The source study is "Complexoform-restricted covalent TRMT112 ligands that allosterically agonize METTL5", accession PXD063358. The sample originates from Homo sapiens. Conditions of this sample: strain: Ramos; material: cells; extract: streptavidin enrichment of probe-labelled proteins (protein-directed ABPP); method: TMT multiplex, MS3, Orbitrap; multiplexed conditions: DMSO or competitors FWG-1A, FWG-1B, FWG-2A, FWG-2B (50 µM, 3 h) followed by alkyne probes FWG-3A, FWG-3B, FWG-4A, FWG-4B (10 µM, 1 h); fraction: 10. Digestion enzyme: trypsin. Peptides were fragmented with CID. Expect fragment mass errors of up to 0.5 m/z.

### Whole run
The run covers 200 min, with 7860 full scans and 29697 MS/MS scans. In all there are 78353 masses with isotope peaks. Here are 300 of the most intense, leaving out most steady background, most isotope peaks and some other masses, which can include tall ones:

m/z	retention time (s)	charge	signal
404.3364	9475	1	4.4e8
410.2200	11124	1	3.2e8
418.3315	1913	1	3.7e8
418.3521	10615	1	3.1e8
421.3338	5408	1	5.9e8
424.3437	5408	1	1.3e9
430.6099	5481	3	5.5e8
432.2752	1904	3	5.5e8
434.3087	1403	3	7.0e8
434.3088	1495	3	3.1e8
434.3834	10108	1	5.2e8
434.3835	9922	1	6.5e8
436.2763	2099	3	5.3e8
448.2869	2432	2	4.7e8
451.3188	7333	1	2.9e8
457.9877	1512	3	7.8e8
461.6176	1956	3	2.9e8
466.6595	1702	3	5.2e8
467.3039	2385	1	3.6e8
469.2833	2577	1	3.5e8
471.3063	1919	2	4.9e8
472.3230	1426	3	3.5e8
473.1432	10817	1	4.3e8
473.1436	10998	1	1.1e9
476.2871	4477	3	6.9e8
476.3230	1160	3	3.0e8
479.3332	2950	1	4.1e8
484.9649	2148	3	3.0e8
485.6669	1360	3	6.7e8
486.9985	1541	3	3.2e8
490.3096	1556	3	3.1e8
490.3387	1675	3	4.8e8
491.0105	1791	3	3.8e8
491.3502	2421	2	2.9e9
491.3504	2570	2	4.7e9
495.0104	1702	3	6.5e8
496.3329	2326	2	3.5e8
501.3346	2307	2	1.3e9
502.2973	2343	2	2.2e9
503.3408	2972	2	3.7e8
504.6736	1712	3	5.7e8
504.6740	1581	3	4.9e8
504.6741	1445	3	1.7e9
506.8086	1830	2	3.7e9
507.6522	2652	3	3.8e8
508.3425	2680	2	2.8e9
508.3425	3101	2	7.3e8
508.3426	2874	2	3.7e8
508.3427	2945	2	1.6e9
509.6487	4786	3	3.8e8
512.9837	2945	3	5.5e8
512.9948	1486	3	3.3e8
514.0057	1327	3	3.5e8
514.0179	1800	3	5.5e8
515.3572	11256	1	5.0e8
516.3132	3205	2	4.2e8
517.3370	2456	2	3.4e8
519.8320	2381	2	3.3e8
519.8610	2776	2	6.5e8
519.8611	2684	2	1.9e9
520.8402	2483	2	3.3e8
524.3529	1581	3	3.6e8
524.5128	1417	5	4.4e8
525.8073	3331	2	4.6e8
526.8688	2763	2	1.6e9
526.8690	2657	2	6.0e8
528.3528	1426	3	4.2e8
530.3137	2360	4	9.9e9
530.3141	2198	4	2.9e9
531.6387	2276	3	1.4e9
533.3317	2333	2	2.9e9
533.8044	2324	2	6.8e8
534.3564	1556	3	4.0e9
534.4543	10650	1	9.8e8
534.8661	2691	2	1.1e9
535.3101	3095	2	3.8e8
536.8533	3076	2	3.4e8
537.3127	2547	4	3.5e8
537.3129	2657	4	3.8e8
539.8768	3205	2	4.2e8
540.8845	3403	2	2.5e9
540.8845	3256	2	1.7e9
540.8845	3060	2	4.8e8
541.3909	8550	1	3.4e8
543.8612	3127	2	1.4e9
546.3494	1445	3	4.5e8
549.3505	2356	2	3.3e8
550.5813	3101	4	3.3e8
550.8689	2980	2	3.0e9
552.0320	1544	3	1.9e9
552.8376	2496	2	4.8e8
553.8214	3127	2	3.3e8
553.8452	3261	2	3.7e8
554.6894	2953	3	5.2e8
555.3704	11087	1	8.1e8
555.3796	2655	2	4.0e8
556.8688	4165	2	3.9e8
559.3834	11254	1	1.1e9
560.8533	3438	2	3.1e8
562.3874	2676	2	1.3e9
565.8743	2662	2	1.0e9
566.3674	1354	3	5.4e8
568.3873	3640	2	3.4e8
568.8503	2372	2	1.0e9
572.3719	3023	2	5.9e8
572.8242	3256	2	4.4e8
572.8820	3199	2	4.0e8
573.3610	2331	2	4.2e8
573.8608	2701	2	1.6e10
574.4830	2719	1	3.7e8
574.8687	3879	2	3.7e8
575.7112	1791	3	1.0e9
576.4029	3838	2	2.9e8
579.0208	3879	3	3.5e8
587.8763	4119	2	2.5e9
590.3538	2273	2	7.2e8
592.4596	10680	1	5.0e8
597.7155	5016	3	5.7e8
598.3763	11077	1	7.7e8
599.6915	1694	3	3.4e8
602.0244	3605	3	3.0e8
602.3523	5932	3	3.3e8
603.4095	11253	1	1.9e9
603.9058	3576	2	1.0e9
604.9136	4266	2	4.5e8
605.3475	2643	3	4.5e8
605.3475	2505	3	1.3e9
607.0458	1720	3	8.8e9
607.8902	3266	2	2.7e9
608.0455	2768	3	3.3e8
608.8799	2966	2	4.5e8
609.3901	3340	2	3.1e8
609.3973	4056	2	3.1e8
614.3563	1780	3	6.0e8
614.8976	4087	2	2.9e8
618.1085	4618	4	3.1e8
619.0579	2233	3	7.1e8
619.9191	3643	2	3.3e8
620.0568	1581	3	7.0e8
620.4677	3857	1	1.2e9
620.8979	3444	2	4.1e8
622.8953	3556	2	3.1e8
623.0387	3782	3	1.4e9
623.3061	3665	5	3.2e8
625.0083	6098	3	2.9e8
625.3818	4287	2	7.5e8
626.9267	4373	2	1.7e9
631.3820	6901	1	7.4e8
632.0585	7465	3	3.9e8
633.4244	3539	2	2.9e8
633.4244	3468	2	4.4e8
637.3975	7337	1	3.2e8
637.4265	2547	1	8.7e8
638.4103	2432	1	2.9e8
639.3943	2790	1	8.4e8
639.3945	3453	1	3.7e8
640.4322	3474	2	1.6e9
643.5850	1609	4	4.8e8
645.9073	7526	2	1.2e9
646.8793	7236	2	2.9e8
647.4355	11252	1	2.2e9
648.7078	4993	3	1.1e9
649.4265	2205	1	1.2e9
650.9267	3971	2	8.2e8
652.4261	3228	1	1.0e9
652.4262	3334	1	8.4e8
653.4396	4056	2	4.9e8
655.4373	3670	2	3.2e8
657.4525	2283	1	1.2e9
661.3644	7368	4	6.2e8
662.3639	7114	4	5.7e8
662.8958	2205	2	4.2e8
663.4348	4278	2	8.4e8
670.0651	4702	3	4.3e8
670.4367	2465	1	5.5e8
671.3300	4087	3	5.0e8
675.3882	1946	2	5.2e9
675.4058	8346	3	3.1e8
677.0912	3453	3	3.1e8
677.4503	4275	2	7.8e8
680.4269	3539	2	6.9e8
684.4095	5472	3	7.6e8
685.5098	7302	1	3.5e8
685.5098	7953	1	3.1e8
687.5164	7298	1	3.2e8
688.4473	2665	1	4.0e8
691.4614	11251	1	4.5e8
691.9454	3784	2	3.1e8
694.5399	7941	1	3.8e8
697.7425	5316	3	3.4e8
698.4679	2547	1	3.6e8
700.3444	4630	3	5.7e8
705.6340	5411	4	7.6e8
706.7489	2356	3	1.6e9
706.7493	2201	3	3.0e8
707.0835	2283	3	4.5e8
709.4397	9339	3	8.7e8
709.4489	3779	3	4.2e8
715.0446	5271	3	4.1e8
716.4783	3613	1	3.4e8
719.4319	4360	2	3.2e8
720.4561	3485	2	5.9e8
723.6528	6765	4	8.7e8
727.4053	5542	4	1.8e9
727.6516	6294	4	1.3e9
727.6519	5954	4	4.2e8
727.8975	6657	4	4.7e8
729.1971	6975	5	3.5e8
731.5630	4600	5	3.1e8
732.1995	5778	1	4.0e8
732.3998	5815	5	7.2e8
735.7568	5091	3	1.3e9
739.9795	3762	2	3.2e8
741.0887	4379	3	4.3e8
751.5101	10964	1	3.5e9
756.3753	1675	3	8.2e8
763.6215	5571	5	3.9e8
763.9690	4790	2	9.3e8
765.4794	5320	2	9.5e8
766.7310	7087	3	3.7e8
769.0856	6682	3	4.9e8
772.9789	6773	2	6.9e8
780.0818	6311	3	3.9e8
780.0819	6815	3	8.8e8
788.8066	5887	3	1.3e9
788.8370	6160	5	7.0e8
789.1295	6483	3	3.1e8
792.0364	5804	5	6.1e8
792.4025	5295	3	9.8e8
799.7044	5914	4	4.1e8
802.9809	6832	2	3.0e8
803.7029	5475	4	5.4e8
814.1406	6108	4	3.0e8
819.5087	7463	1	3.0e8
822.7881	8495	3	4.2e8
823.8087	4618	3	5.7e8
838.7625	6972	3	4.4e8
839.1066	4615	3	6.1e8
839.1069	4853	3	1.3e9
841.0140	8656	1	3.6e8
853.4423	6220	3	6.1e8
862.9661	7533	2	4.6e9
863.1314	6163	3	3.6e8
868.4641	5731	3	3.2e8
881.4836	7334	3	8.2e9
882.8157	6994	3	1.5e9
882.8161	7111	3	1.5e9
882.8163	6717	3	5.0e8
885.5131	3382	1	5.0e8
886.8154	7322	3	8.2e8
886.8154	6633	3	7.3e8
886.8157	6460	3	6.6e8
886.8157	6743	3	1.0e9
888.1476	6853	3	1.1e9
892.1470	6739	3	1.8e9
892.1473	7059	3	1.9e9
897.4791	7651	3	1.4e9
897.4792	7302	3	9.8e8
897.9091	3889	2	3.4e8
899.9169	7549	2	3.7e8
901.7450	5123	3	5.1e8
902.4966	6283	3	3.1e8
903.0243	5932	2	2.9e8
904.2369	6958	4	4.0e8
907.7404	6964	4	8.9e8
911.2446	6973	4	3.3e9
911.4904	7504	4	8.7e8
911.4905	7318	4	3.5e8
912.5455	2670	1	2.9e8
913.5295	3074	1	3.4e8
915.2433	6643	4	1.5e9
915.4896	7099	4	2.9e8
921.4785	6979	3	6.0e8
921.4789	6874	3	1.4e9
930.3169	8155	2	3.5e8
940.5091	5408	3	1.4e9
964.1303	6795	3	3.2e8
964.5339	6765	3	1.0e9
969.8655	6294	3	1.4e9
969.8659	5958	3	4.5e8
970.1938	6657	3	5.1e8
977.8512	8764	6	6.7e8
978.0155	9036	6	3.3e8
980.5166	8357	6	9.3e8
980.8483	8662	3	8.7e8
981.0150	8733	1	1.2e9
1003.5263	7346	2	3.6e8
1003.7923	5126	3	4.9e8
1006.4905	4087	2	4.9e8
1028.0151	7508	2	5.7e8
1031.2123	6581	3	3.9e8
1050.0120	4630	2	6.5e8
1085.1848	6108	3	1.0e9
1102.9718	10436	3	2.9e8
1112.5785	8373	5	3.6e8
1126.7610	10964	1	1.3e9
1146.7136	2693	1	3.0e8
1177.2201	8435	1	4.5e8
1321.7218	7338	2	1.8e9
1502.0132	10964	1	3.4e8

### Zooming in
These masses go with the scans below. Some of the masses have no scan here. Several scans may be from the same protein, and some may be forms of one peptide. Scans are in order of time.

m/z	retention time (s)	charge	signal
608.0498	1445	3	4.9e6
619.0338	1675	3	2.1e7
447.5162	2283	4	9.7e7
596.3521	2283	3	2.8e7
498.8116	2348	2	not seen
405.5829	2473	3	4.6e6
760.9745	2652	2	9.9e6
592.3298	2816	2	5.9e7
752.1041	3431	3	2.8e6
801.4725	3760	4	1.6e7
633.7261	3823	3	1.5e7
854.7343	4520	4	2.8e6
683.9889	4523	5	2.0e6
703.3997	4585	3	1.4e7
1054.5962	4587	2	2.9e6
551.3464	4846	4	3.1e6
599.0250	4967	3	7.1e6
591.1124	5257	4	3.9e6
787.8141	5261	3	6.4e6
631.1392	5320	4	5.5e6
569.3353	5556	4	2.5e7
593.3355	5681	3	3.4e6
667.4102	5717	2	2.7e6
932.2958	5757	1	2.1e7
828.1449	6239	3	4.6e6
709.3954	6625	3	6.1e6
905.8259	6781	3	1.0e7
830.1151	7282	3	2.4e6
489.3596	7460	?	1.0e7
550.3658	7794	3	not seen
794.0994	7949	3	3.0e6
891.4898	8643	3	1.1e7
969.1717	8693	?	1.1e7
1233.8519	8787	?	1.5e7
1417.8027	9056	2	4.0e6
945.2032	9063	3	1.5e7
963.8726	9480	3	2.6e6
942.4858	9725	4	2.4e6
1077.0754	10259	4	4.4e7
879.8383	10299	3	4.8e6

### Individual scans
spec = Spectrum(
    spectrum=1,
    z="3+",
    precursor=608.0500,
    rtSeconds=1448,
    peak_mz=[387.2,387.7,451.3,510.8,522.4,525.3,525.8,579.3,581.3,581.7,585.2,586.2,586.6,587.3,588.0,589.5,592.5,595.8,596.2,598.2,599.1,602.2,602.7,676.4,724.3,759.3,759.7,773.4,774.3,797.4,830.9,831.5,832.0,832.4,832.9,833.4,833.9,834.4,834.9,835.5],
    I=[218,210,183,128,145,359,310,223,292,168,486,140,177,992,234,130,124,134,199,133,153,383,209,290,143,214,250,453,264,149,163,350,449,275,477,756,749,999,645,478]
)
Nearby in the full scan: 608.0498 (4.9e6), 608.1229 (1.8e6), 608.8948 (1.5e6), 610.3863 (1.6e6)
Top candidate: [+304.2071]-AK[+304.2071]GPSPPGAK[+304.2071] (fairly confident, 90%)
Source protein: ATPase WRNIP1 (WRNIP1, Q96S55)
Marked peaks:
| m/z | ion |
|---|---|
| 451.3 | y1+ |
| 522.4 | y2+ |
| 579.3 | y3+ |
| 676.4 | y4+ |
| 773.4 | y5+ |
| 387.2 | y5++ |
| 724.3 | y9++ |
| 525.3 | b5++ |
| 602.2 | prec-H2O+++ |
| 774.3 | y5+ isotope |

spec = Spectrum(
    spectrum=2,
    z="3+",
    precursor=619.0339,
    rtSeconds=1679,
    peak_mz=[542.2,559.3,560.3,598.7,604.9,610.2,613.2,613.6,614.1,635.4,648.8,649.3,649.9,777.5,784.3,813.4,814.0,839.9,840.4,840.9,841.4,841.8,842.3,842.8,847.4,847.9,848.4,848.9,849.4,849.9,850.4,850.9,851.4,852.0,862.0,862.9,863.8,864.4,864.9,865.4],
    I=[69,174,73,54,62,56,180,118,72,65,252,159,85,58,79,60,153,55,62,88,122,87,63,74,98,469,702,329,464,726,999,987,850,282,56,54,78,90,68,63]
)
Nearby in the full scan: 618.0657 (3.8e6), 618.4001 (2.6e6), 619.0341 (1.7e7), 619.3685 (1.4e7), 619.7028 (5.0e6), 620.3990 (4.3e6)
Top candidate: [+304.2071]-SASLNSK[+304.2071]PSSLR (fairly confident, 90%)
Source protein: Inositol 1,4,5-triphosphate receptor associated 2 (IRAG2, Q12912)
Marked peaks:
| m/z | ion |
|---|---|
| 559.3 | y5+ |
| 777.5 | b5+ |
| 864.4 | b6+ |
| 648.8 | b7++ |
| 841.4 | b11++ |
| 613.2 | prec-H2O+++ |
| 560.3 | y5+ isotope |

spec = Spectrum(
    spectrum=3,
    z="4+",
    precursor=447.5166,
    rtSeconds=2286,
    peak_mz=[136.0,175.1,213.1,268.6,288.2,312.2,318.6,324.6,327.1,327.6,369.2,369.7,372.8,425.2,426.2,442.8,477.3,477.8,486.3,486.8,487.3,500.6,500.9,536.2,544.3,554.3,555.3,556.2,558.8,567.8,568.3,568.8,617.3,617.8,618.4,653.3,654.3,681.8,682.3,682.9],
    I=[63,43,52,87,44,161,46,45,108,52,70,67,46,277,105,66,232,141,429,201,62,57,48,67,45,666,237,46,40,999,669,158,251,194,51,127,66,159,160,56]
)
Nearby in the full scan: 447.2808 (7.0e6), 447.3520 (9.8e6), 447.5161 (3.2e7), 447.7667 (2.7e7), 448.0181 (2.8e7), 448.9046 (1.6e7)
Top candidate: [+304.2071]-K[+304.2071]FSYVELHR (confident, 99%)
Source protein: Mitochondrial glutathione transporter SLC25A40 (SLC25A40, Q8TBP6)
Marked peaks:
| m/z | ion |
|---|---|
| 175.1 | y1+ |
| 312.2 | y2+ |
| 425.2 | y3+ |
| 554.3 | y4+ |
| 653.3 | y5+ |
| 327.1 | y5++ |
| 486.3 | b3++ |
| 567.8 | b4++ |
| 617.3 | b5++ |
| 682.3 | b6++ |
| 268.6 | y4-H2O++ |
| 136.0 | Y immonium |
| 426.2 | y3+ isotope |
| 555.3 | y4+ isotope |
| 654.3 | y5+ isotope |

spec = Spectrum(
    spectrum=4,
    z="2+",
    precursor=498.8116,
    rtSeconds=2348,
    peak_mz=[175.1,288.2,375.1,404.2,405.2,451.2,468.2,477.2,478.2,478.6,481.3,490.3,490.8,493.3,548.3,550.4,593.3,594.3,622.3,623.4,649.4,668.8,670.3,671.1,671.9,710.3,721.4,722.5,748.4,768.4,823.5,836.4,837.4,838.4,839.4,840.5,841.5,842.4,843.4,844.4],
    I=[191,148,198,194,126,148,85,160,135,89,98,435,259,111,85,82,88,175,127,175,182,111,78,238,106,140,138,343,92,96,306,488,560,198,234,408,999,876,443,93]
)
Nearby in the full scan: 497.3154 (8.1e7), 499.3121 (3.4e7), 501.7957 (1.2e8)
Top candidate: no reliable match

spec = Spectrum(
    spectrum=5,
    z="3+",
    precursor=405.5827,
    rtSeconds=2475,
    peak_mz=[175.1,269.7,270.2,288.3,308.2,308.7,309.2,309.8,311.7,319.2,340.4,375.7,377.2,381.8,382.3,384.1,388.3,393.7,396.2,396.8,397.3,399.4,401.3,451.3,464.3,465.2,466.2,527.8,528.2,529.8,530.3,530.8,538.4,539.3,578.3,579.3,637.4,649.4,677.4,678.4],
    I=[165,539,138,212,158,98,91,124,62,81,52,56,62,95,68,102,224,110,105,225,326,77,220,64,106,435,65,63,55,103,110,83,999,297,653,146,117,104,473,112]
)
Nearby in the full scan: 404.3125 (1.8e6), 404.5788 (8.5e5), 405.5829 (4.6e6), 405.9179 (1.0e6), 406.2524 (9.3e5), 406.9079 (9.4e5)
Top candidate: [+304.2071]-C[+57.0215]LVHILR (confident, 99%)
Source protein: Zinc finger CCCH domain-containing protein 7A (ZC3H7A, Q8IWR0)
Marked peaks:
| m/z | ion |
|---|---|
| 175.1 | y1+ |
| 288.3 | y2+ |
| 401.3 | y3+ |
| 538.4 | y4+ |
| 269.7 | y4++ |
| 637.4 | y5+ |
| 319.2 | y5++ |
| 375.7 | y6++ |
| 465.2 | b1+ |
| 578.3 | b2+ |
| 677.4 | b3+ |
| 464.3 | b5++ |
| 649.4 | a3+ |
| 466.2 | b1+ isotope |
| 539.3 | y4+ isotope |
| 579.3 | b2+ isotope |
| 678.4 | b3+ isotope |

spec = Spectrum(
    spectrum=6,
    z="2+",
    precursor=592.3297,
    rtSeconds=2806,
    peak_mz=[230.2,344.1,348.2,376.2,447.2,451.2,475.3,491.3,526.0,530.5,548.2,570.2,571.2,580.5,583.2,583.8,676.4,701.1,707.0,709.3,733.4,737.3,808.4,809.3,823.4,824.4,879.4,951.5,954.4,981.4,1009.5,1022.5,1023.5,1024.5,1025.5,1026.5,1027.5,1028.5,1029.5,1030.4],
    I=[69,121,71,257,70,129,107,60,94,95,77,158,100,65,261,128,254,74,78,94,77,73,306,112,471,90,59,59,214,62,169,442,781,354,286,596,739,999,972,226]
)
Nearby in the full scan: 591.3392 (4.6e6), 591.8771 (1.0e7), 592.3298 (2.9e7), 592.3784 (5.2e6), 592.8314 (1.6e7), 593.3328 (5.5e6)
Top candidate: [+304.2071]-AATQFWR (confident, 99%)
Source protein: Protein disulfide-isomerase A4 (PDIA4, P13667)
Marked peaks:
| m/z | ion |
|---|---|
| 737.3 | y5+ |
| 808.4 | y6+ |
| 376.2 | b1+ |
| 447.2 | b2+ |
| 548.2 | b3+ |
| 676.4 | b4+ |
| 823.4 | b5+ |
| 1009.5 | b6+ |
| 344.1 | y2-NH3+ |
| 491.3 | y3-NH3+ |
| 348.2 | a1+ |
| 981.4 | a6+ |
| 583.2 | prec-H2O++ |
| 809.3 | y6+ isotope |
| 824.4 | b5+ isotope |

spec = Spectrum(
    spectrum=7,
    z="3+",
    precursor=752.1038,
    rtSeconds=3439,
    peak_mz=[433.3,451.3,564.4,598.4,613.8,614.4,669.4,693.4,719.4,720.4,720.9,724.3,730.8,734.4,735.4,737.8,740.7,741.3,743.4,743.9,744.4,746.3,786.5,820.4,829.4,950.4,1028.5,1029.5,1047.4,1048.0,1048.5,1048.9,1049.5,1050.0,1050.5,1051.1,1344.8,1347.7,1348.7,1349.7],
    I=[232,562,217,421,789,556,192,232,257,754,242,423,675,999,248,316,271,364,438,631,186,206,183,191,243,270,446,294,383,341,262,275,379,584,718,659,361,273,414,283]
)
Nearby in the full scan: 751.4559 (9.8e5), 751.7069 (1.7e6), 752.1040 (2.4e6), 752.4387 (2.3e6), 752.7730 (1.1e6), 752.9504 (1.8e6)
Top candidate: [+304.2071]-K[+304.2071]VQFDGTNSAFK[+304.2071] (confident, 99%)
Source protein: Cytoskeleton-associated protein 2 (CKAP2, Q8WWK9)
Marked peaks:
| m/z | ion |
|---|---|
| 451.3 | y1+ |
| 598.4 | y2+ |
| 669.4 | y3+ |
| 1028.5 | y7+ |
| 613.8 | b5++ |
| 693.4 | b7++ |
| 829.4 | b10++ |
| 433.3 | y1-H2O+ |
| 820.4 | b10-NH3++ or b10-H2O++ |
| 746.3 | prec-H2O+++ |
| 1029.5 | y7+ isotope |

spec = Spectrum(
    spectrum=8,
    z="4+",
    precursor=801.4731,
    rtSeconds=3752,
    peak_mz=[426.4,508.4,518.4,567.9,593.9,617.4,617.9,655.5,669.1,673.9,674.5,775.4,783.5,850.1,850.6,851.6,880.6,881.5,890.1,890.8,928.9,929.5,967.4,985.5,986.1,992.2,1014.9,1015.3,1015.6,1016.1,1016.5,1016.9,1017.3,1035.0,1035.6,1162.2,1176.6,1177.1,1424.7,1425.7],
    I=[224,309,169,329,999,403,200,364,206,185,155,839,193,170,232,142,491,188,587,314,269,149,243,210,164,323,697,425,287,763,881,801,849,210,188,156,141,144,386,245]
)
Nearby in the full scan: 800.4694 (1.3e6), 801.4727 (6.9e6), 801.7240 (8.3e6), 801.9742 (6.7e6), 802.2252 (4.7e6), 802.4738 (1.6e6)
Top candidate: [+304.2071]-K[+304.2071]NPSVVIK[+304.2071]PEAC[+57.0215]SPQFGK[+304.2071] (confident, 99%)
Source protein: ATR-interacting protein (ATRIP, Q8WXE1)
Marked peaks:
| m/z | ion |
|---|---|
| 508.4 | y2+ |
| 655.5 | y3+ |
| 783.5 | y4+ |
| 880.6 | y5+ |
| 967.4 | y6+ |
| 1424.7 | y10+ |
| 928.9 | y11++ |
| 985.5 | y12++ |
| 1035.0 | y13++ |
| 1177.1 | y16++ |
| 426.4 | b2++ |
| 518.4 | b4++ |
| 567.9 | b5++ |
| 617.4 | b6++ |
| 673.9 | b7++ |
| 890.1 | b8++ |
| 669.1 | b10+++ |
| 1162.2 | b13++ |
| 775.4 | b13+++ |
| 850.6 | b15+++ |
| 881.5 | y5+ isotope |
| 1425.7 | y10+ isotope |

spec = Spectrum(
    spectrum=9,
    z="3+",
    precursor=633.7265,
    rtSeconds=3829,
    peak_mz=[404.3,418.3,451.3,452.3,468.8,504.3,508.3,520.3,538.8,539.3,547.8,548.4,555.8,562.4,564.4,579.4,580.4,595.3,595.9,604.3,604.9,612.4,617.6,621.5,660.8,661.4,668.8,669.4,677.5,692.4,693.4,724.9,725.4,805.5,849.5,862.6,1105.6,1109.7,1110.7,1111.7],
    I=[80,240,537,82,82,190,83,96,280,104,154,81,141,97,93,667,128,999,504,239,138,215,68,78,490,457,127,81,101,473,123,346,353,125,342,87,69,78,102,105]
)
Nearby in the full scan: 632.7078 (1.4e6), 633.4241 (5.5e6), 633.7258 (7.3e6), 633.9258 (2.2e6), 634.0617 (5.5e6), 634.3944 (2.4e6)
Top candidate: [+304.2071]-TRIGFQSLIQK[+304.2071] (tentative, 45%); or [+304.2071]-HINPVAASLIQK[+304.2071] (tentative, 40%)
More than one sequence is compatible with the scan.
Marked peaks (top candidate):
| m/z | ion |
|---|---|
| 451.3 | y1+ |
| 579.4 | y2+ |
| 692.4 | y3+ |
| 805.5 | y4+ |
| 669.4 | y9++ |
| 562.4 | b2+ |
| 504.3 | b6++ |
| 547.8 | b7++ |
| 660.8 | b9++ |
| 725.4 | b10++ |
| 538.8 | b7-H2O++ |
| 595.3 | b8-H2O++ |
| 452.3 | y1+ isotope |
| 580.4 | y2+ isotope |
| 693.4 | y3+ isotope |

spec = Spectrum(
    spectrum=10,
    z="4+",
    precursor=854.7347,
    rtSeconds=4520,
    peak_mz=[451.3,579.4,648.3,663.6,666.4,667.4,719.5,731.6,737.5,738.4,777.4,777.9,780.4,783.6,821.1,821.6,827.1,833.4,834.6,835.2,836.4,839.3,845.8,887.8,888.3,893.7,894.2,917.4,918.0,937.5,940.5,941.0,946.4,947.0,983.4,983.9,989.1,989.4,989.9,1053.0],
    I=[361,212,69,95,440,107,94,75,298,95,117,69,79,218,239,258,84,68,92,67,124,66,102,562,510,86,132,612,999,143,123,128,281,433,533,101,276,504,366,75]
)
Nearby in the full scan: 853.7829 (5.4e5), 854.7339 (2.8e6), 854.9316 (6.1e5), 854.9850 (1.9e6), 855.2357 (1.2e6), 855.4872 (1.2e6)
Top candidate: [+304.2071]-K[+304.2071]LHLGSSLDSSNASVSSSLSLASQK[+304.2071] (fairly confident, 90%)
Source protein: Calcium/calmodulin-dependent protein kinase type 1D (CAMK1D, Q8IU85)
Marked peaks:
| m/z | ion |
|---|---|
| 451.3 | y1+ |
| 579.4 | y2+ |
| 666.4 | y3+ |
| 937.5 | y6+ |
| 780.4 | b9++ |
| 1053.0 | b15++ |
| 731.6 | b16+++ |
| 989.4 | b24+++ |
| 648.3 | y3-H2O+ |
| 719.5 | y4-H2O+ |
| 737.5 | y4+ or b1+ |
| 667.4 | y3+ isotope |

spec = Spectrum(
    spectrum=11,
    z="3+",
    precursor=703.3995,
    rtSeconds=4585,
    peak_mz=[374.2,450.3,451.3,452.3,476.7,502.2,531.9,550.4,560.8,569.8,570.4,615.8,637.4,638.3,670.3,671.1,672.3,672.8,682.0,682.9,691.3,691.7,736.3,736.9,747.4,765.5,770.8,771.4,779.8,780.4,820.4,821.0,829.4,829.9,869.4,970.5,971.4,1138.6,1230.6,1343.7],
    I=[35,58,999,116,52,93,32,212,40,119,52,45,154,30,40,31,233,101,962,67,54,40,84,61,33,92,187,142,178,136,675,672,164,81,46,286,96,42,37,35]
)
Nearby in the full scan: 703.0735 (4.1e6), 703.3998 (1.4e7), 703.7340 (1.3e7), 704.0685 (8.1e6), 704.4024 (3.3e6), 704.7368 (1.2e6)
Top candidate: [+304.2071]-YNVSTTPYLQSVK[+304.2071] (confident, 99%)
Source protein: Cytoskeleton-associated protein 2 (CKAP2, Q8WWK9)
Marked peaks:
| m/z | ion |
|---|---|
| 451.3 | y1+ |
| 550.4 | y2+ |
| 637.4 | y3+ |
| 765.5 | y4+ |
| 1138.6 | y7+ |
| 569.8 | y7++ |
| 821.0 | y12++ |
| 869.4 | b5+ |
| 970.5 | b6+ |
| 1230.6 | b8+ |
| 615.8 | b8++ |
| 1343.7 | b9+ |
| 672.3 | b9++ |
| 736.3 | b10++ |
| 779.8 | b11++ |
| 829.4 | b12++ |
| 747.4 | y4-H2O+ |
| 560.8 | y7-H2O++ |
| 476.7 | b6-H2O++ |
| 770.8 | b11-H2O++ |
| 820.4 | b12-H2O++ |
| 452.3 | y1+ isotope |
| 638.3 | y3+ isotope |
| 971.4 | b6+ isotope |

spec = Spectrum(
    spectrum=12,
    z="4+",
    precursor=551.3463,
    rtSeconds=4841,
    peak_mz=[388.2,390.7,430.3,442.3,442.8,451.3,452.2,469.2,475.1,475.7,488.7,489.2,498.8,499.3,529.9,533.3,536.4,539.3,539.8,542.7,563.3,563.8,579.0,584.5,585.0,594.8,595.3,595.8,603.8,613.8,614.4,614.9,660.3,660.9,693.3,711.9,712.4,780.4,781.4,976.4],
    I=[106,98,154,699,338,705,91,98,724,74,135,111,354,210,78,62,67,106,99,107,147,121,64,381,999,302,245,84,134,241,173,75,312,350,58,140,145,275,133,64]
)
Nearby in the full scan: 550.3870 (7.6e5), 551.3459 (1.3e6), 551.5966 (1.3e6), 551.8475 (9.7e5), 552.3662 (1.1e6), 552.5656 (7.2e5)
Top candidate: [+304.2071]-AVAFSPVTELK[+304.2071]K[+304.2071] (confident, 99%)
Source protein: ATP-dependent 6-phosphofructokinase, liver type (PFKL, P17858)
Marked peaks:
| m/z | ion |
|---|---|
| 451.3 | y1+ |
| 442.3 | y2++ |
| 498.8 | y3++ |
| 563.3 | y4++ |
| 613.8 | y5++ |
| 712.4 | y7++ |
| 693.3 | b4+ |
| 780.4 | b5+ |
| 976.4 | b7+ |
| 488.7 | b7++ |
| 539.3 | b8++ |
| 603.8 | b9++ |
| 660.3 | b10++ |
| 430.3 | b6-H2O++ |
| 594.8 | b9-H2O++ |
| 475.1 | b2+ or y7+++ |
| 452.2 | y1+ isotope |
| 781.4 | b5+ isotope |

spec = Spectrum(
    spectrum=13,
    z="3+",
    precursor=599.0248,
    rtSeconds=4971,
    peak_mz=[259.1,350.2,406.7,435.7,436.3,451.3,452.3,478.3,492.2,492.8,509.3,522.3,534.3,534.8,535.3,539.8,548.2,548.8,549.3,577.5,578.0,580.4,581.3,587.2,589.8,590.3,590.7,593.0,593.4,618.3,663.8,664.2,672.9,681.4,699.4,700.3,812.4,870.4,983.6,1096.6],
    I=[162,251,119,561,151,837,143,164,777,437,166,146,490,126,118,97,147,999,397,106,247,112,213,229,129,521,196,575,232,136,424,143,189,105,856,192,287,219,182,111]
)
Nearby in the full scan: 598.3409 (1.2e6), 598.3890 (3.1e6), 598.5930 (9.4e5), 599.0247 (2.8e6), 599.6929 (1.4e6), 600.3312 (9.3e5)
Top candidate: [+304.2071]-HTIVDILTM[+15.9949]K[+304.2071] (fairly confident, 90%)
Source protein: Cytoskeleton-associated protein 2 (CKAP2, Q8WWK9)
Marked peaks:
| m/z | ion |
|---|---|
| 451.3 | y1+ |
| 699.4 | y3+ |
| 350.2 | y3++ |
| 812.4 | y4+ |
| 406.7 | y4++ |
| 870.4 | b5+ |
| 435.7 | b5++ |
| 983.6 | b6+ |
| 492.2 | b6++ |
| 1096.6 | b7+ |
| 548.8 | b7++ |
| 672.9 | b9++ |
| 580.4 | y2-H2O+ |
| 581.3 | y2-NH3+ |
| 681.4 | y3-H2O+ |
| 539.8 | b7-H2O++ |
| 590.3 | b8-H2O++ |
| 663.8 | b9-H2O++ |
| 593.0 | prec-H2O+++ |
| 452.3 | y1+ isotope |
| 700.3 | y3+ isotope |

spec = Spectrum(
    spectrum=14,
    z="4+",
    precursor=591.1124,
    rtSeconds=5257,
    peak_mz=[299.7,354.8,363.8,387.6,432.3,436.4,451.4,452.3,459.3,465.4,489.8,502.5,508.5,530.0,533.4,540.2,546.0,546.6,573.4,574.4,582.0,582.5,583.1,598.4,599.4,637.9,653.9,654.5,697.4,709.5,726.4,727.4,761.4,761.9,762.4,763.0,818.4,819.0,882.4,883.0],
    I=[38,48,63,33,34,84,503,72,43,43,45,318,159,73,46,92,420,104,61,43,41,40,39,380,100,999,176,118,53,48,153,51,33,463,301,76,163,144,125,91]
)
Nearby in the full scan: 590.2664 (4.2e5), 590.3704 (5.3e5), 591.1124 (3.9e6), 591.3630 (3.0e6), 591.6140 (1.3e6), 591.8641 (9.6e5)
Top candidate: [+304.2071]-K[+304.2071]LQSLQSELQFK[+304.2071] (confident, 99%)
Source protein: ATR-interacting protein (ATRIP, Q8WXE1)
Marked peaks:
| m/z | ion |
|---|---|
| 451.4 | y1+ |
| 598.4 | y2+ |
| 299.7 | y2++ |
| 726.4 | y3+ |
| 363.8 | y3++ |
| 489.8 | b3++ |
| 533.4 | b4++ |
| 653.9 | b6++ |
| 697.4 | b7++ |
| 761.9 | b8++ |
| 818.4 | b9++ |
| 882.4 | b10++ |
| 452.3 | y1+ isotope |
| 599.4 | y2+ isotope |
| 727.4 | y3+ isotope |

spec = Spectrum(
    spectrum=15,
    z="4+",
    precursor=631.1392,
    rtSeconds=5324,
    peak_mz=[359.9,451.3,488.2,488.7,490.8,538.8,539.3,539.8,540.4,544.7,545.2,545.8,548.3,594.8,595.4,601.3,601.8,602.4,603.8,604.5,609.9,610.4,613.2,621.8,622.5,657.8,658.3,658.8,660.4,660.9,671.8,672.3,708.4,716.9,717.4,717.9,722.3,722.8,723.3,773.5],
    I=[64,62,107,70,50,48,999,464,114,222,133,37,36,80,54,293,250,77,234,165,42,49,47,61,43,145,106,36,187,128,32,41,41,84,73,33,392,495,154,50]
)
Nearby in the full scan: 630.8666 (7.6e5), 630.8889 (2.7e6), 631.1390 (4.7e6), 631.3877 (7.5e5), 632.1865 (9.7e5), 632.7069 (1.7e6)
Top candidate: none found

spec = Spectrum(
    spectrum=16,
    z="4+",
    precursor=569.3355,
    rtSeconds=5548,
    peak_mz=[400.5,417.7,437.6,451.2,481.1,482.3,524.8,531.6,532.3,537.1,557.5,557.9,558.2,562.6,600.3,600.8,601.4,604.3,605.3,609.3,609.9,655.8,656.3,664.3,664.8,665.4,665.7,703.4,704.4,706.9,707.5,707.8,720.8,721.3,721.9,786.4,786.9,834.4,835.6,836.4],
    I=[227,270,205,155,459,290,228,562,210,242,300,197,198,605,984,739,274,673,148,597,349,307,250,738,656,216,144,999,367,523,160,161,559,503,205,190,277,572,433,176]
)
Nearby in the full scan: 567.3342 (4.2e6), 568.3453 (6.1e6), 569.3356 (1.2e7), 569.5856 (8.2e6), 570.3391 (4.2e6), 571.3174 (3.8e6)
Top candidate: [+304.2071]-AVEVMIQHVENLK[+304.2071]R (confident, 99%)
Source protein: Inositol 1,4,5-triphosphate receptor associated 2 (IRAG2, Q12912)
Marked peaks:
| m/z | ion |
|---|---|
| 600.3 | y7++ |
| 664.3 | y8++ |
| 786.4 | y10++ |
| 557.9 | y11+++ |
| 604.3 | b3+ |
| 703.4 | b4+ |
| 656.3 | b9++ |
| 417.7 | y4++ or b5++ |
| 720.8 | b10++ or y9++ |
| 605.3 | b3+ isotope |
| 704.4 | b4+ isotope |

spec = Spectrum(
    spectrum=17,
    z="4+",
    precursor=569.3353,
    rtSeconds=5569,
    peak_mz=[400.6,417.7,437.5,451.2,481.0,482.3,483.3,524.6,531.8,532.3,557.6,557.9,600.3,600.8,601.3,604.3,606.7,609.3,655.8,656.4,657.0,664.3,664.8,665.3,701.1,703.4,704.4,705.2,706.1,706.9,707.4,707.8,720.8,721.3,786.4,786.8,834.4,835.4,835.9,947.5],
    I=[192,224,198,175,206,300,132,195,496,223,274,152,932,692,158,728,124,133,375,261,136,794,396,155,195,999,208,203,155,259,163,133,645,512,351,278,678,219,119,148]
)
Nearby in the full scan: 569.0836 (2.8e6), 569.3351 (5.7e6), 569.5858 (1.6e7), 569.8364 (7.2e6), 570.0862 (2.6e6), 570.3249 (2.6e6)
Same precursor as scan 16 and at about the same time. The peaks in common include that scan's b3+, b4+, b9++, y7++, y8++, y10++ and y11+++.
Top candidate: [+304.2071]-AVEVMIQHVENLK[+304.2071]R (confident, 99%)
Source protein: Inositol 1,4,5-triphosphate receptor associated 2 (IRAG2, Q12912)
Marked peaks:
| m/z | ion |
|---|---|
| 482.3 | y5++ |
| 531.8 | y6++ |
| 600.3 | y7++ |
| 664.3 | y8++ |
| 786.4 | y10++ |
| 835.9 | y11++ |
| 557.9 | y11+++ |
| 604.3 | b3+ |
| 703.4 | b4+ |
| 947.5 | b6+ |
| 606.7 | b8++ |
| 656.4 | b9++ |
| 417.7 | y4++ or b5++ |
| 720.8 | b10++ or y9++ |
| 704.4 | b4+ isotope |

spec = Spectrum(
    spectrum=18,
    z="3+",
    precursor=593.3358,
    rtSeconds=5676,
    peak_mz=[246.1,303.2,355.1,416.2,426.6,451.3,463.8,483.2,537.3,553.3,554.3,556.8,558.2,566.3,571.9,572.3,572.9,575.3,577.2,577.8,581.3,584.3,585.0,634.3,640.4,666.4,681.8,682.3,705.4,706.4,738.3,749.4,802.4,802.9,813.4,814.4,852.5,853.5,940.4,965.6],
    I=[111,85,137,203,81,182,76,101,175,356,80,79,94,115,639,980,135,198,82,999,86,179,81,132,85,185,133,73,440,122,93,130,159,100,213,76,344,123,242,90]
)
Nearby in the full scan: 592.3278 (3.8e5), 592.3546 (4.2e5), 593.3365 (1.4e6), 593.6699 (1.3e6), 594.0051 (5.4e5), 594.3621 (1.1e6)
Top candidate: [+304.2071]-DTLAFLM[+15.9949]IHLQR (confident, 99%)
Source protein: Rac GTPase-activating protein 1 (RACGAP1, Q9H0H5)
Marked peaks:
| m/z | ion |
|---|---|
| 303.2 | y2+ |
| 416.2 | y3+ |
| 553.3 | y4+ |
| 666.4 | y5+ |
| 813.4 | y6+ |
| 463.8 | y7++ |
| 537.3 | y8++ |
| 634.3 | b3+ |
| 705.4 | b4+ |
| 852.5 | b5+ |
| 965.6 | b6+ |
| 483.2 | b6++ |
| 556.8 | b7++ |
| 681.8 | b9++ |
| 738.3 | b10++ |
| 802.4 | b11++ |
| 554.3 | y4+ isotope |
| 706.4 | b4+ isotope |
| 814.4 | y6+ isotope |
| 853.5 | b5+ isotope |

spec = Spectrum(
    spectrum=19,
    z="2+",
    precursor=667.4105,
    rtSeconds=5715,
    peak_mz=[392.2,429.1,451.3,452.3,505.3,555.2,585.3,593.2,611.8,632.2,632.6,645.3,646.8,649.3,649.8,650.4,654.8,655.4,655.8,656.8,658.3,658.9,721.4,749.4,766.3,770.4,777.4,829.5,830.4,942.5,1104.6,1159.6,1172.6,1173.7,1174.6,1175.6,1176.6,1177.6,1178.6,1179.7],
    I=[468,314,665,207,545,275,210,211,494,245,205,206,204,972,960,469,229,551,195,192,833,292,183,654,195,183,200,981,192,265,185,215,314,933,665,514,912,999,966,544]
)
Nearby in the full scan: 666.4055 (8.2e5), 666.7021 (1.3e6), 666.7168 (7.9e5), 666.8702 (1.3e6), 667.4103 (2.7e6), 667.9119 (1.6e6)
Top candidate: [+304.2071]-SLPFPTVLR (confident, 98%)
Source protein: Carabin (TBC1D10C, Q8IV04)
Marked peaks:
| m/z | ion |
|---|---|
| 585.3 | y5+ |
| 829.5 | y7+ |
| 942.5 | y8+ |
| 392.2 | b1+ |
| 505.3 | b2+ |
| 749.4 | b4+ |
| 1159.6 | b8+ |
| 721.4 | a4+ |
| 658.3 | prec-H2O++ |
| 830.4 | y7+ isotope |

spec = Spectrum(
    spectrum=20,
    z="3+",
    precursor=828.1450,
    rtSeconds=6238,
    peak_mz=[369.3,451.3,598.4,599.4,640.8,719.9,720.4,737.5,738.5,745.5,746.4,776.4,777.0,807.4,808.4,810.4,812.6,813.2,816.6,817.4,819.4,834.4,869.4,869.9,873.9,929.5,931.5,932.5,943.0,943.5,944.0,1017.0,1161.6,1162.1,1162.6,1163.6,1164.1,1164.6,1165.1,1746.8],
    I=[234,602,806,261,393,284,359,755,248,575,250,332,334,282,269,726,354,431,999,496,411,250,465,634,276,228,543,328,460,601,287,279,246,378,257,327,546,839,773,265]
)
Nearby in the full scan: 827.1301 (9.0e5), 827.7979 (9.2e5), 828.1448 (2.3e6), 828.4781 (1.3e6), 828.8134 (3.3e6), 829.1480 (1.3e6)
Top candidate: [+304.2071]-K[+304.2071]PGNFQGTLDAFFK[+304.2071] (confident, 99%)
Source protein: Mitochondrial glutathione transporter SLC25A40 (SLC25A40, Q8TBP6)
Marked peaks:
| m/z | ion |
|---|---|
| 451.3 | y1+ |
| 598.4 | y2+ |
| 745.5 | y3+ |
| 816.6 | y4+ |
| 931.5 | y5+ |
| 873.9 | y13++ |
| 737.5 | b1+ |
| 369.3 | b1++ |
| 640.8 | b6++ |
| 720.4 | b8++ |
| 776.4 | b9++ |
| 869.9 | b11++ |
| 943.5 | b12++ |
| 1017.0 | b13++ |
| 834.4 | b10++ or b2+ |
| 599.4 | y2+ isotope |
| 738.5 | b1+ isotope |
| 746.4 | y3+ isotope |
| 817.4 | y4+ isotope |
| 932.5 | y5+ isotope |

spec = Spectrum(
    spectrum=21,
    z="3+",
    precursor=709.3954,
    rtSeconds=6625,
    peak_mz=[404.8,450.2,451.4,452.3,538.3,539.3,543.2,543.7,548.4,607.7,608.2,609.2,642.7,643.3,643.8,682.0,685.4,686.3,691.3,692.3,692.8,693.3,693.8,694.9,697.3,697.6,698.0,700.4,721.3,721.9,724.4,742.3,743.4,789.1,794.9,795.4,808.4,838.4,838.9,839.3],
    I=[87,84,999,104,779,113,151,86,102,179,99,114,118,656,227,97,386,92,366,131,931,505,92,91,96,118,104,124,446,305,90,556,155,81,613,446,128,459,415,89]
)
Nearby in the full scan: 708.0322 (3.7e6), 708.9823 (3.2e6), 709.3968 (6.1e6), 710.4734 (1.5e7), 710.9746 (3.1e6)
Top candidate: [+304.2071]-AAYTFNIEAVGFSK[+304.2071] (fairly confident, 90%)
Source protein: DNA-directed RNA polymerase III subunit RPC7 (POLR3G, O15318)
Marked peaks:
| m/z | ion |
|---|---|
| 451.4 | y1+ |
| 538.3 | y2+ |
| 685.4 | y3+ |
| 742.3 | y4+ |
| 543.2 | b7++ |
| 607.7 | b8++ |
| 643.3 | b9++ |
| 692.8 | b10++ |
| 721.3 | b11++ |
| 794.9 | b12++ |
| 838.4 | b13++ |
| 724.4 | y4-H2O+ |
| 452.3 | y1+ isotope |
| 539.3 | y2+ isotope |
| 686.3 | y3+ isotope |
| 743.4 | y4+ isotope |

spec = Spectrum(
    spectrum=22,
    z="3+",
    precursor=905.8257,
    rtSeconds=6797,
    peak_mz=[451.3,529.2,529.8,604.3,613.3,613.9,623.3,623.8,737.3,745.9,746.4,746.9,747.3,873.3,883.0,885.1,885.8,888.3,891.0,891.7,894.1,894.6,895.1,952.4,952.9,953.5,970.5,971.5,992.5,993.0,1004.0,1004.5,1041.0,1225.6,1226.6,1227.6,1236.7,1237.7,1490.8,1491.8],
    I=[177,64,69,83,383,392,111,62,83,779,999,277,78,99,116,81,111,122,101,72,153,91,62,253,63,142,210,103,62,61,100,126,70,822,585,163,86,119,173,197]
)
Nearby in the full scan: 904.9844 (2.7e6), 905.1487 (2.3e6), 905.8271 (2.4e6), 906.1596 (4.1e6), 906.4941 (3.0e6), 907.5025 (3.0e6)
Top candidate: [+304.2071]-SVLC[+57.0215]STPTINIPASPFM[+15.9949]QK[+304.2071] (fairly confident, 90%)
Source protein: Lymphokine-activated killer T-cell-originated protein kinase (PBK, Q96KB5)
Marked peaks:
| m/z | ion |
|---|---|
| 451.3 | y1+ |
| 970.5 | y5+ |
| 529.8 | y6++ |
| 1225.6 | y8+ |
| 613.3 | y8++ |
| 883.0 | y13++ |
| 604.3 | b3+ |
| 952.4 | b6+ |
| 1490.8 | b11+ |
| 745.9 | b11++ |
| 623.3 | b9-H2O++ |
| 737.3 | b11-H2O++ or b11-NH3++ |
| 971.5 | y5+ isotope |
| 1226.6 | y8+ isotope |
| 1491.8 | b11+ isotope |

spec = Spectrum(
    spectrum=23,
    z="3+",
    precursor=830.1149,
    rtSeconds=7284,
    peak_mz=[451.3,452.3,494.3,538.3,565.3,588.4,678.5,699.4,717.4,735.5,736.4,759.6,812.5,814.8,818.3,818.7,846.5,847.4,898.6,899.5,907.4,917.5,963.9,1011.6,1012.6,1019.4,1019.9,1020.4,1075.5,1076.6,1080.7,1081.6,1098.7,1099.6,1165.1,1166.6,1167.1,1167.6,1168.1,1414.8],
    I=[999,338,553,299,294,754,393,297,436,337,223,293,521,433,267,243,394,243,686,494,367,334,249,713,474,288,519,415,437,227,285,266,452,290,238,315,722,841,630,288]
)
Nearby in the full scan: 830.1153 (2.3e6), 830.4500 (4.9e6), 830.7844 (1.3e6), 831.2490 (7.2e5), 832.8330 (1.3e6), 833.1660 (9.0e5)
Top candidate: [+304.2071]-FLLGYLSWEGTAEEHK[+304.2071] (confident, 99%)
Source protein: TBC1 domain family member 17 (TBC1D17, Q9HA65)
Marked peaks:
| m/z | ion |
|---|---|
| 451.3 | y1+ |
| 588.4 | y2+ |
| 717.4 | y3+ |
| 846.5 | y4+ |
| 917.5 | y5+ |
| 1075.5 | y7+ |
| 538.3 | y7++ |
| 565.3 | b2+ |
| 678.5 | b3+ |
| 735.5 | b4+ |
| 898.6 | b5+ |
| 1011.6 | b6+ |
| 1098.7 | b7+ |
| 1019.9 | b15++ |
| 699.4 | y3-H2O+ |
| 1080.7 | b7-H2O+ |
| 847.4 | y4+ isotope |
| 899.5 | b5+ isotope |
| 1012.6 | b6+ isotope |
| 1076.6 | y7+ isotope |
| 1099.6 | b7+ isotope |

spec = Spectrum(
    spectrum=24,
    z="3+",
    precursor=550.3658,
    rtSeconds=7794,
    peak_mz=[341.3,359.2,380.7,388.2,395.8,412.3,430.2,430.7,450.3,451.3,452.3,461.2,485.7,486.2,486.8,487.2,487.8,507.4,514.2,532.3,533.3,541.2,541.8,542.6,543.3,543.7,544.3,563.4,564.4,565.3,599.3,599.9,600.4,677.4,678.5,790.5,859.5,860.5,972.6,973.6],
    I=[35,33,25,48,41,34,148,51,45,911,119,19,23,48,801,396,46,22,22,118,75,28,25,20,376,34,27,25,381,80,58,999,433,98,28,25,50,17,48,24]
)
Top candidate: [+304.2071]-EVNLVLLLK[+304.2071] (fairly confident, 95%)
Source protein: Protein-glutamine gamma-glutamyltransferase E (TGM3, Q08188)
Marked peaks:
| m/z | ion |
|---|---|
| 451.3 | y1+ |
| 564.4 | y2+ |
| 677.4 | y3+ |
| 790.5 | y4+ |
| 395.8 | y4++ |
| 380.7 | b4++ |
| 859.5 | b5+ |
| 430.2 | b5++ |
| 972.6 | b6+ |
| 486.8 | b6++ |
| 543.3 | b7++ |
| 599.9 | b8++ |
| 452.3 | y1+ isotope |
| 565.3 | y2+ isotope |
| 678.5 | y3+ isotope |
| 860.5 | b5+ isotope |
| 973.6 | b6+ isotope |

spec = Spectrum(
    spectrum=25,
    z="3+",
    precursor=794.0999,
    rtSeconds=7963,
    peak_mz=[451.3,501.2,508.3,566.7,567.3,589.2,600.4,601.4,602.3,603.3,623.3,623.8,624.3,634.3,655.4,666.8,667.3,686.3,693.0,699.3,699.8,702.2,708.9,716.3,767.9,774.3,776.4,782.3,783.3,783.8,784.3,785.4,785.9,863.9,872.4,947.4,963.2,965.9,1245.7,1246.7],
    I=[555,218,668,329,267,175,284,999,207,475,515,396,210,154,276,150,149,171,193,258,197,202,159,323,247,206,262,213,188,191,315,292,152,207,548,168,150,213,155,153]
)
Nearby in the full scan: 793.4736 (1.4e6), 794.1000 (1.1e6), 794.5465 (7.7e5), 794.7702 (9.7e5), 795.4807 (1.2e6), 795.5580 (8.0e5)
Top candidate: [+304.2071]-IAPAC[+57.0215]AIMISTYEFGK[+304.2071] (fairly confident, 90%)
Source protein: Mitochondrial glutathione transporter SLC25A40 (SLC25A40, Q8TBP6)
Marked peaks:
| m/z | ion |
|---|---|
| 451.3 | y1+ |
| 508.3 | y2+ |
| 655.4 | y3+ |
| 784.3 | y4+ |
| 947.4 | y5+ |
| 782.3 | y11++ |
| 566.7 | b8++ |
| 1245.7 | b9+ |
| 623.3 | b9++ |
| 666.8 | b10++ |
| 863.9 | b13++ |
| 965.9 | b15++ |
| 1246.7 | b9+ isotope |

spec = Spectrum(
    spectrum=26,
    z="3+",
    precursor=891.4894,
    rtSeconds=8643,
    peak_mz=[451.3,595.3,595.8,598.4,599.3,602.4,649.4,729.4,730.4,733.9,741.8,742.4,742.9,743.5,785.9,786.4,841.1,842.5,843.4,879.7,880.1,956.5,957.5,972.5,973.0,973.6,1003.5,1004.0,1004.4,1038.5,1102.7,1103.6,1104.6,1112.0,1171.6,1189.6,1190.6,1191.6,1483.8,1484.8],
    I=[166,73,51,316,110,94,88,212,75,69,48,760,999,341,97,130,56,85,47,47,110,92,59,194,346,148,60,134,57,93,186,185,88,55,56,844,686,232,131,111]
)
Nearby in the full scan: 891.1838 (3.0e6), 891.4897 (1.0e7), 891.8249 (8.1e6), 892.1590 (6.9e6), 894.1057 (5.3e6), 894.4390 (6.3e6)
Top candidate: [+304.2071]-SPITGNDLSPPVSFNLMFK[+304.2071] (confident, 99%)
Source protein: Glycine--tRNA ligase (GARS1, P41250)
Marked peaks:
| m/z | ion |
|---|---|
| 451.3 | y1+ |
| 598.4 | y2+ |
| 729.4 | y3+ |
| 956.5 | y5+ |
| 1103.6 | y6+ |
| 1190.6 | y7+ |
| 1483.8 | y10+ |
| 742.9 | y10++ |
| 786.4 | y11++ |
| 602.4 | b3+ |
| 1189.6 | b9+ |
| 595.3 | b9++ |
| 741.8 | b12++ |
| 973.0 | b16++ |
| 1038.5 | b17++ |
| 1171.6 | b9-H2O+ |
| 842.5 | y4+ or y12++ |
| 1102.7 | b8+ or b18-H2O++ |
| 599.3 | y2+ isotope |
| 730.4 | y3+ isotope |
| 957.5 | y5+ isotope |
| 1104.6 | y6+ isotope |
| 1191.6 | y7+ isotope |
| 1484.8 | y10+ isotope |

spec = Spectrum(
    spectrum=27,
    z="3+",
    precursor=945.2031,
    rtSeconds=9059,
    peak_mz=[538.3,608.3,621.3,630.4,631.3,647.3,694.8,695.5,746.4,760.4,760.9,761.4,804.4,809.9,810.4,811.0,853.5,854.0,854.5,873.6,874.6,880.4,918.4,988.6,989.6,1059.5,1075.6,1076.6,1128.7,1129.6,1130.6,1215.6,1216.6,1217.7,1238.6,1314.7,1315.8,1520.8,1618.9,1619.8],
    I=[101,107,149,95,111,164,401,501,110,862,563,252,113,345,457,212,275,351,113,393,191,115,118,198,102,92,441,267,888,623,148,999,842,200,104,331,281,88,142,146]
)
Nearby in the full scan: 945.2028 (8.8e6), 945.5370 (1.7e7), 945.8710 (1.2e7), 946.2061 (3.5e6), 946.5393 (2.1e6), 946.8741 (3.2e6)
Top candidate: [+304.2071]-QITIIDSPSFIVSPLNSSSALALR (fairly confident, 90%)
Source protein: Guanine nucleotide-binding protein-like 3 (GNL3, Q9BVP2)
Marked peaks:
| m/z | ion |
|---|---|
| 630.4 | y6+ |
| 804.4 | y8+ |
| 918.4 | y9+ |
| 1128.7 | y11+ |
| 1215.6 | y12+ |
| 608.3 | y12++ |
| 1314.7 | y13+ |
| 880.4 | y17++ |
| 647.3 | b3+ |
| 760.4 | b4+ |
| 873.6 | b5+ |
| 988.6 | b6+ |
| 1075.6 | b7+ |
| 538.3 | b7++ |
| 1618.9 | b12+ |
| 810.4 | b12++ |
| 854.0 | b13++ |
| 1059.5 | b17++ |
| 1238.6 | b21++ |
| 874.6 | b5+ isotope |
| 989.6 | b6+ isotope |
| 1076.6 | b7+ isotope |
| 1129.6 | y11+ isotope |
| 1216.6 | y12+ isotope |
| 1315.8 | y13+ isotope |
| 1619.8 | b12+ isotope |

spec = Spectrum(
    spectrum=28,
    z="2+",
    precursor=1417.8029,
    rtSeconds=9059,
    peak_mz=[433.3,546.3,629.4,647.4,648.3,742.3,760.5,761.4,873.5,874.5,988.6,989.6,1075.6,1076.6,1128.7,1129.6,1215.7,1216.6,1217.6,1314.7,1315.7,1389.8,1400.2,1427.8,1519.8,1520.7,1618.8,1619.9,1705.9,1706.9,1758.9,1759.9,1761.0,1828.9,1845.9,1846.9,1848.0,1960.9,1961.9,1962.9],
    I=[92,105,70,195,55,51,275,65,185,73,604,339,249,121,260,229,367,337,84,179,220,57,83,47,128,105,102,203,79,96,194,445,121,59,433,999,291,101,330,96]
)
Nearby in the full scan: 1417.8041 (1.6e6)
Top candidate: [+304.2071]-QITIIDSPSFIVSPLNSSSALALR as its M+1 isotope (fairly confident, 90%)
Source protein: Guanine nucleotide-binding protein-like 3 (GNL3, Q9BVP2)
Marked peaks:
| m/z | ion |
|---|---|
| 1128.7 | y11+ |
| 1215.7 | y12+ |
| 1314.7 | y13+ |
| 1427.8 | y14+ |
| 1758.9 | y17+ |
| 1845.9 | y18+ |
| 1960.9 | y19+ |
| 433.3 | b1+ |
| 546.3 | b2+ |
| 647.4 | b3+ |
| 760.5 | b4+ |
| 873.5 | b5+ |
| 988.6 | b6+ |
| 1075.6 | b7+ |
| 1519.8 | b11+ |
| 1618.8 | b12+ |
| 1705.9 | b13+ |
| 1828.9 | y18-NH3+ |
| 629.4 | b3-H2O+ |
| 742.3 | b4-H2O+ |
| 1389.8 | b10-NH3+ |
| 648.3 | b3+ isotope |
| 761.4 | b4+ isotope |
| 874.5 | b5+ isotope |
| 989.6 | b6+ isotope |
| 1076.6 | b7+ isotope |
| 1129.6 | y11+ isotope |
| 1216.6 | y12+ isotope |
| 1520.7 | b11+ isotope |
| 1706.9 | b13+ isotope |

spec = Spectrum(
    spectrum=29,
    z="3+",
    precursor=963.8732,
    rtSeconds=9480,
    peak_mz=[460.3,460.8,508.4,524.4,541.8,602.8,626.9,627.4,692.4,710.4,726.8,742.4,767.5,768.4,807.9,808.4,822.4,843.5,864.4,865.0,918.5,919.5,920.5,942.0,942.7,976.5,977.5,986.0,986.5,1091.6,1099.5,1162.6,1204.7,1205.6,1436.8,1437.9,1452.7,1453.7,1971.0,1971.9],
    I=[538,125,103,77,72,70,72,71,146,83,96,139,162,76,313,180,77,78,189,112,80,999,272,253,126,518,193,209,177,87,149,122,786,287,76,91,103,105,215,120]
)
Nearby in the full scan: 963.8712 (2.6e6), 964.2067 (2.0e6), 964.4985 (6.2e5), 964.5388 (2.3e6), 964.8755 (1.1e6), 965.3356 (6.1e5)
Top candidate: [+304.2071]-SLLETNEIPSLILWGPPGC[+57.0215]GK[+304.2071] (fairly confident, 90%)
Source protein: ATPase WRNIP1 (WRNIP1, Q96S55)
Marked peaks:
| m/z | ion |
|---|---|
| 508.4 | y2+ |
| 822.4 | y5+ |
| 919.5 | y6+ |
| 460.3 | y6++ |
| 976.5 | y7+ |
| 1162.6 | y8+ |
| 843.5 | y13++ |
| 1091.6 | b7+ |
| 1204.7 | b8+ |
| 602.8 | b8++ |
| 807.9 | b12++ |
| 864.4 | b13++ |
| 1971.0 | b15+ |
| 986.0 | b15++ |
| 742.4 | b11-H2O++ or y11-H2O++ |
| 920.5 | y6+ isotope |
| 977.5 | y7+ isotope |
| 1205.6 | b8+ isotope |
| 1971.9 | b15+ isotope |

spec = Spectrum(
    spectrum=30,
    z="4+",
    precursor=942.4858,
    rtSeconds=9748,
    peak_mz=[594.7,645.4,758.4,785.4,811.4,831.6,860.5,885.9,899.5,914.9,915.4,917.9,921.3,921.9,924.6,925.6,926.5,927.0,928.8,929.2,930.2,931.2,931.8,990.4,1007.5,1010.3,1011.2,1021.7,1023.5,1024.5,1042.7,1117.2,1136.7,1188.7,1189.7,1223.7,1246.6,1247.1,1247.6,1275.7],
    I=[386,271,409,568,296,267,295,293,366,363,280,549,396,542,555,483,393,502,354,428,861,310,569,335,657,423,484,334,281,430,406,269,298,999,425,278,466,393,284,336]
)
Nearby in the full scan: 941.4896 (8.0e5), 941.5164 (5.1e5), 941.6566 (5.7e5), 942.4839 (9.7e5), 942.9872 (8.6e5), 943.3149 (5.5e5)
Top candidate: [+304.2071]-SGSISYTELQQALSQM[+15.9949]GYNLSPQFTQLLVSR (tentative, 60%)
Source protein: Peflin (PEF1, Q9UBV8), if the peptide is right
Marked peaks:
| m/z | ion |
|---|---|
| 1188.7 | y10+ |
| 1275.7 | y11+ |
| 899.5 | b6+ |
| 1246.6 | b20++ |
| 1189.7 | y10+ isotope |

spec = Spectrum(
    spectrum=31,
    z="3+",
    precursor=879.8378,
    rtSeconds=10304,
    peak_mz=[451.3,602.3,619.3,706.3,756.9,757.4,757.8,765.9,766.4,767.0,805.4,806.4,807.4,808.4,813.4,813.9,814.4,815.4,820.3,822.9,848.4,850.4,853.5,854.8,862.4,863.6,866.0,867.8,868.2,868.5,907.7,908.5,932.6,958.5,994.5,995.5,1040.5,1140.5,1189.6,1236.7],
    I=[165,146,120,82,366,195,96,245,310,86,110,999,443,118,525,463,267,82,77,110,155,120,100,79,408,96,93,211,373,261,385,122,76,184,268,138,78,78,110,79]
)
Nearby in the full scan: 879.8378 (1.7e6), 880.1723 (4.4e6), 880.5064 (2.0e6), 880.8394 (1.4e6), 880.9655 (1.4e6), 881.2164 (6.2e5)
Top candidate: [+304.2071]-EVLLLMQALNTLSTPEEK[+304.2071] (tentative, 60%)
Source protein: Gamma-taxilin (TXLNG, Q9NUQ3) (or a close relative), if the peptide is right
Marked peaks:
| m/z | ion |
|---|---|
| 451.3 | y1+ |
| 806.4 | y4+ |
| 994.5 | y6+ |
| 766.4 | b11++ |
| 822.9 | b12++ |
| 866.0 | b13++ |
| 854.8 | b5-H2O+ |
| 756.9 | b11-H2O++ |
| 813.4 | b12-H2O++ |
| 907.7 | y5+ or b14-H2O++ |
| 807.4 | y4+ isotope |
| 995.5 | y6+ isotope |

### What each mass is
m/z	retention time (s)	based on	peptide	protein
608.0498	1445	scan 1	[+304.2071]-AK[+304.2071]GPSPPGAK[+304.2071]	WRNIP1
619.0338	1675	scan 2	[+304.2071]-SASLNSK[+304.2071]PSSLR	IRAG2
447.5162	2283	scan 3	[+304.2071]-K[+304.2071]FSYVELHR	SLC25A40
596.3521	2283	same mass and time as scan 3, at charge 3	[+304.2071]-K[+304.2071]FSYVELHR	SLC25A40
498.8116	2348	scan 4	no label	-
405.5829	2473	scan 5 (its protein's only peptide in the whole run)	[+304.2071]-C[+57.0215]LVHILR	ZC3H7A (rests on one peptide)
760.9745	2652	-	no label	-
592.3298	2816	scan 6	[+304.2071]-AATQFWR	PDIA4
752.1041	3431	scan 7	[+304.2071]-K[+304.2071]VQFDGTNSAFK[+304.2071]	CKAP2
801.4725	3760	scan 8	[+304.2071]-K[+304.2071]NPSVVIK[+304.2071]PEAC[+57.0215]SPQFGK[+304.2071]	ATRIP
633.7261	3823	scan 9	[+304.2071]-TRIGFQSLIQK[+304.2071] (only a guess)	-
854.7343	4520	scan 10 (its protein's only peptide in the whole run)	[+304.2071]-K[+304.2071]LHLGSSLDSSNASVSSSLSLASQK[+304.2071]	CAMK1D (rests on one peptide)
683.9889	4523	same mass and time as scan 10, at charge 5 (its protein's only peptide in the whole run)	[+304.2071]-K[+304.2071]LHLGSSLDSSNASVSSSLSLASQK[+304.2071]	CAMK1D (rests on one peptide)
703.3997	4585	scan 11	[+304.2071]-YNVSTTPYLQSVK[+304.2071]	CKAP2
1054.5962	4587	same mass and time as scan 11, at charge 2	[+304.2071]-YNVSTTPYLQSVK[+304.2071]	CKAP2
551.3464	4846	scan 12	[+304.2071]-AVAFSPVTELK[+304.2071]K[+304.2071]	PFKL
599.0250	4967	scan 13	[+304.2071]-HTIVDILTM[+15.9949]K[+304.2071]	CKAP2
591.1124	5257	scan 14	[+304.2071]-K[+304.2071]LQSLQSELQFK[+304.2071]	ATRIP
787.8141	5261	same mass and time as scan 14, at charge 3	[+304.2071]-K[+304.2071]LQSLQSELQFK[+304.2071]	ATRIP
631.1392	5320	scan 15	no label	-
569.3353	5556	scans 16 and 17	[+304.2071]-AVEVMIQHVENLK[+304.2071]R	IRAG2
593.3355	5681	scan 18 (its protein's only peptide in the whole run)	[+304.2071]-DTLAFLM[+15.9949]IHLQR	RACGAP1 (rests on one peptide)
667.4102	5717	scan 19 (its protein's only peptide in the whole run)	[+304.2071]-SLPFPTVLR	TBC1D10C (rests on one peptide)
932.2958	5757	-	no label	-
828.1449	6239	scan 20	[+304.2071]-K[+304.2071]PGNFQGTLDAFFK[+304.2071]	SLC25A40
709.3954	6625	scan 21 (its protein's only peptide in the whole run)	[+304.2071]-AAYTFNIEAVGFSK[+304.2071]	POLR3G (rests on one peptide)
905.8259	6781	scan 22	[+304.2071]-SVLC[+57.0215]STPTINIPASPFM[+15.9949]QK[+304.2071]	PBK
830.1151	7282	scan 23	[+304.2071]-FLLGYLSWEGTAEEHK[+304.2071]	TBC1D17
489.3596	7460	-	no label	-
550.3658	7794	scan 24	[+304.2071]-EVNLVLLLK[+304.2071]	TGM3
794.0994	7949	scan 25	[+304.2071]-IAPAC[+57.0215]AIMISTYEFGK[+304.2071]	SLC25A40
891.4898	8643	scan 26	[+304.2071]-SPITGNDLSPPVSFNLMFK[+304.2071]	GARS1
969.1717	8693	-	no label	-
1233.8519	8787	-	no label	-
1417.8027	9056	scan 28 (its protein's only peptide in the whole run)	[+304.2071]-QITIIDSPSFIVSPLNSSSALALR as its M+1 isotope	GNL3 (rests on one peptide)
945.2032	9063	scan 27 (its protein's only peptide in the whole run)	[+304.2071]-QITIIDSPSFIVSPLNSSSALALR	GNL3 (rests on one peptide)
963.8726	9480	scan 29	[+304.2071]-SLLETNEIPSLILWGPPGC[+57.0215]GK[+304.2071]	WRNIP1
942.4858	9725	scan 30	[+304.2071]-SGSISYTELQQALSQM[+15.9949]GYNLSPQFTQLLVSR (uncertain)	PEF1, if the peptide is right
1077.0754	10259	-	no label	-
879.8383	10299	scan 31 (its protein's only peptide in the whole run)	[+304.2071]-EVLLLMQALNTLSTPEEK[+304.2071] (uncertain)	TXLNG (or a close relative), if the peptide is right (rests on one peptide)

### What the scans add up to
- Scans 1 and 29: 2 peptides of ATPase WRNIP1 (WRNIP1, Q96S55). These scans cover residues 61-70 and 254-274 of its 665 residues.
- Scans 2, 16 and 17: 2 peptides of Inositol 1,4,5-triphosphate receptor associated 2 (IRAG2, Q12912). These scans cover residues 310-323 and 361-372 of its 555 residues.
- Scans 3, 20 and 25: 3 peptides of Mitochondrial glutathione transporter SLC25A40 (SLC25A40, Q8TBP6). These scans cover residues 80-93, 173-181 and 310-325 of its 338 residues.
- Scans 7, 11 and 13: 3 peptides of Cytoskeleton-associated protein 2 (CKAP2, Q8WWK9). These scans cover residues 500-509, 592-604 and 606-617 of its 683 residues.
- Scans 8 and 14: 2 peptides of ATR-interacting protein (ATRIP, Q8WXE1). These scans cover residues 184-195 and 227-244 of its 791 residues.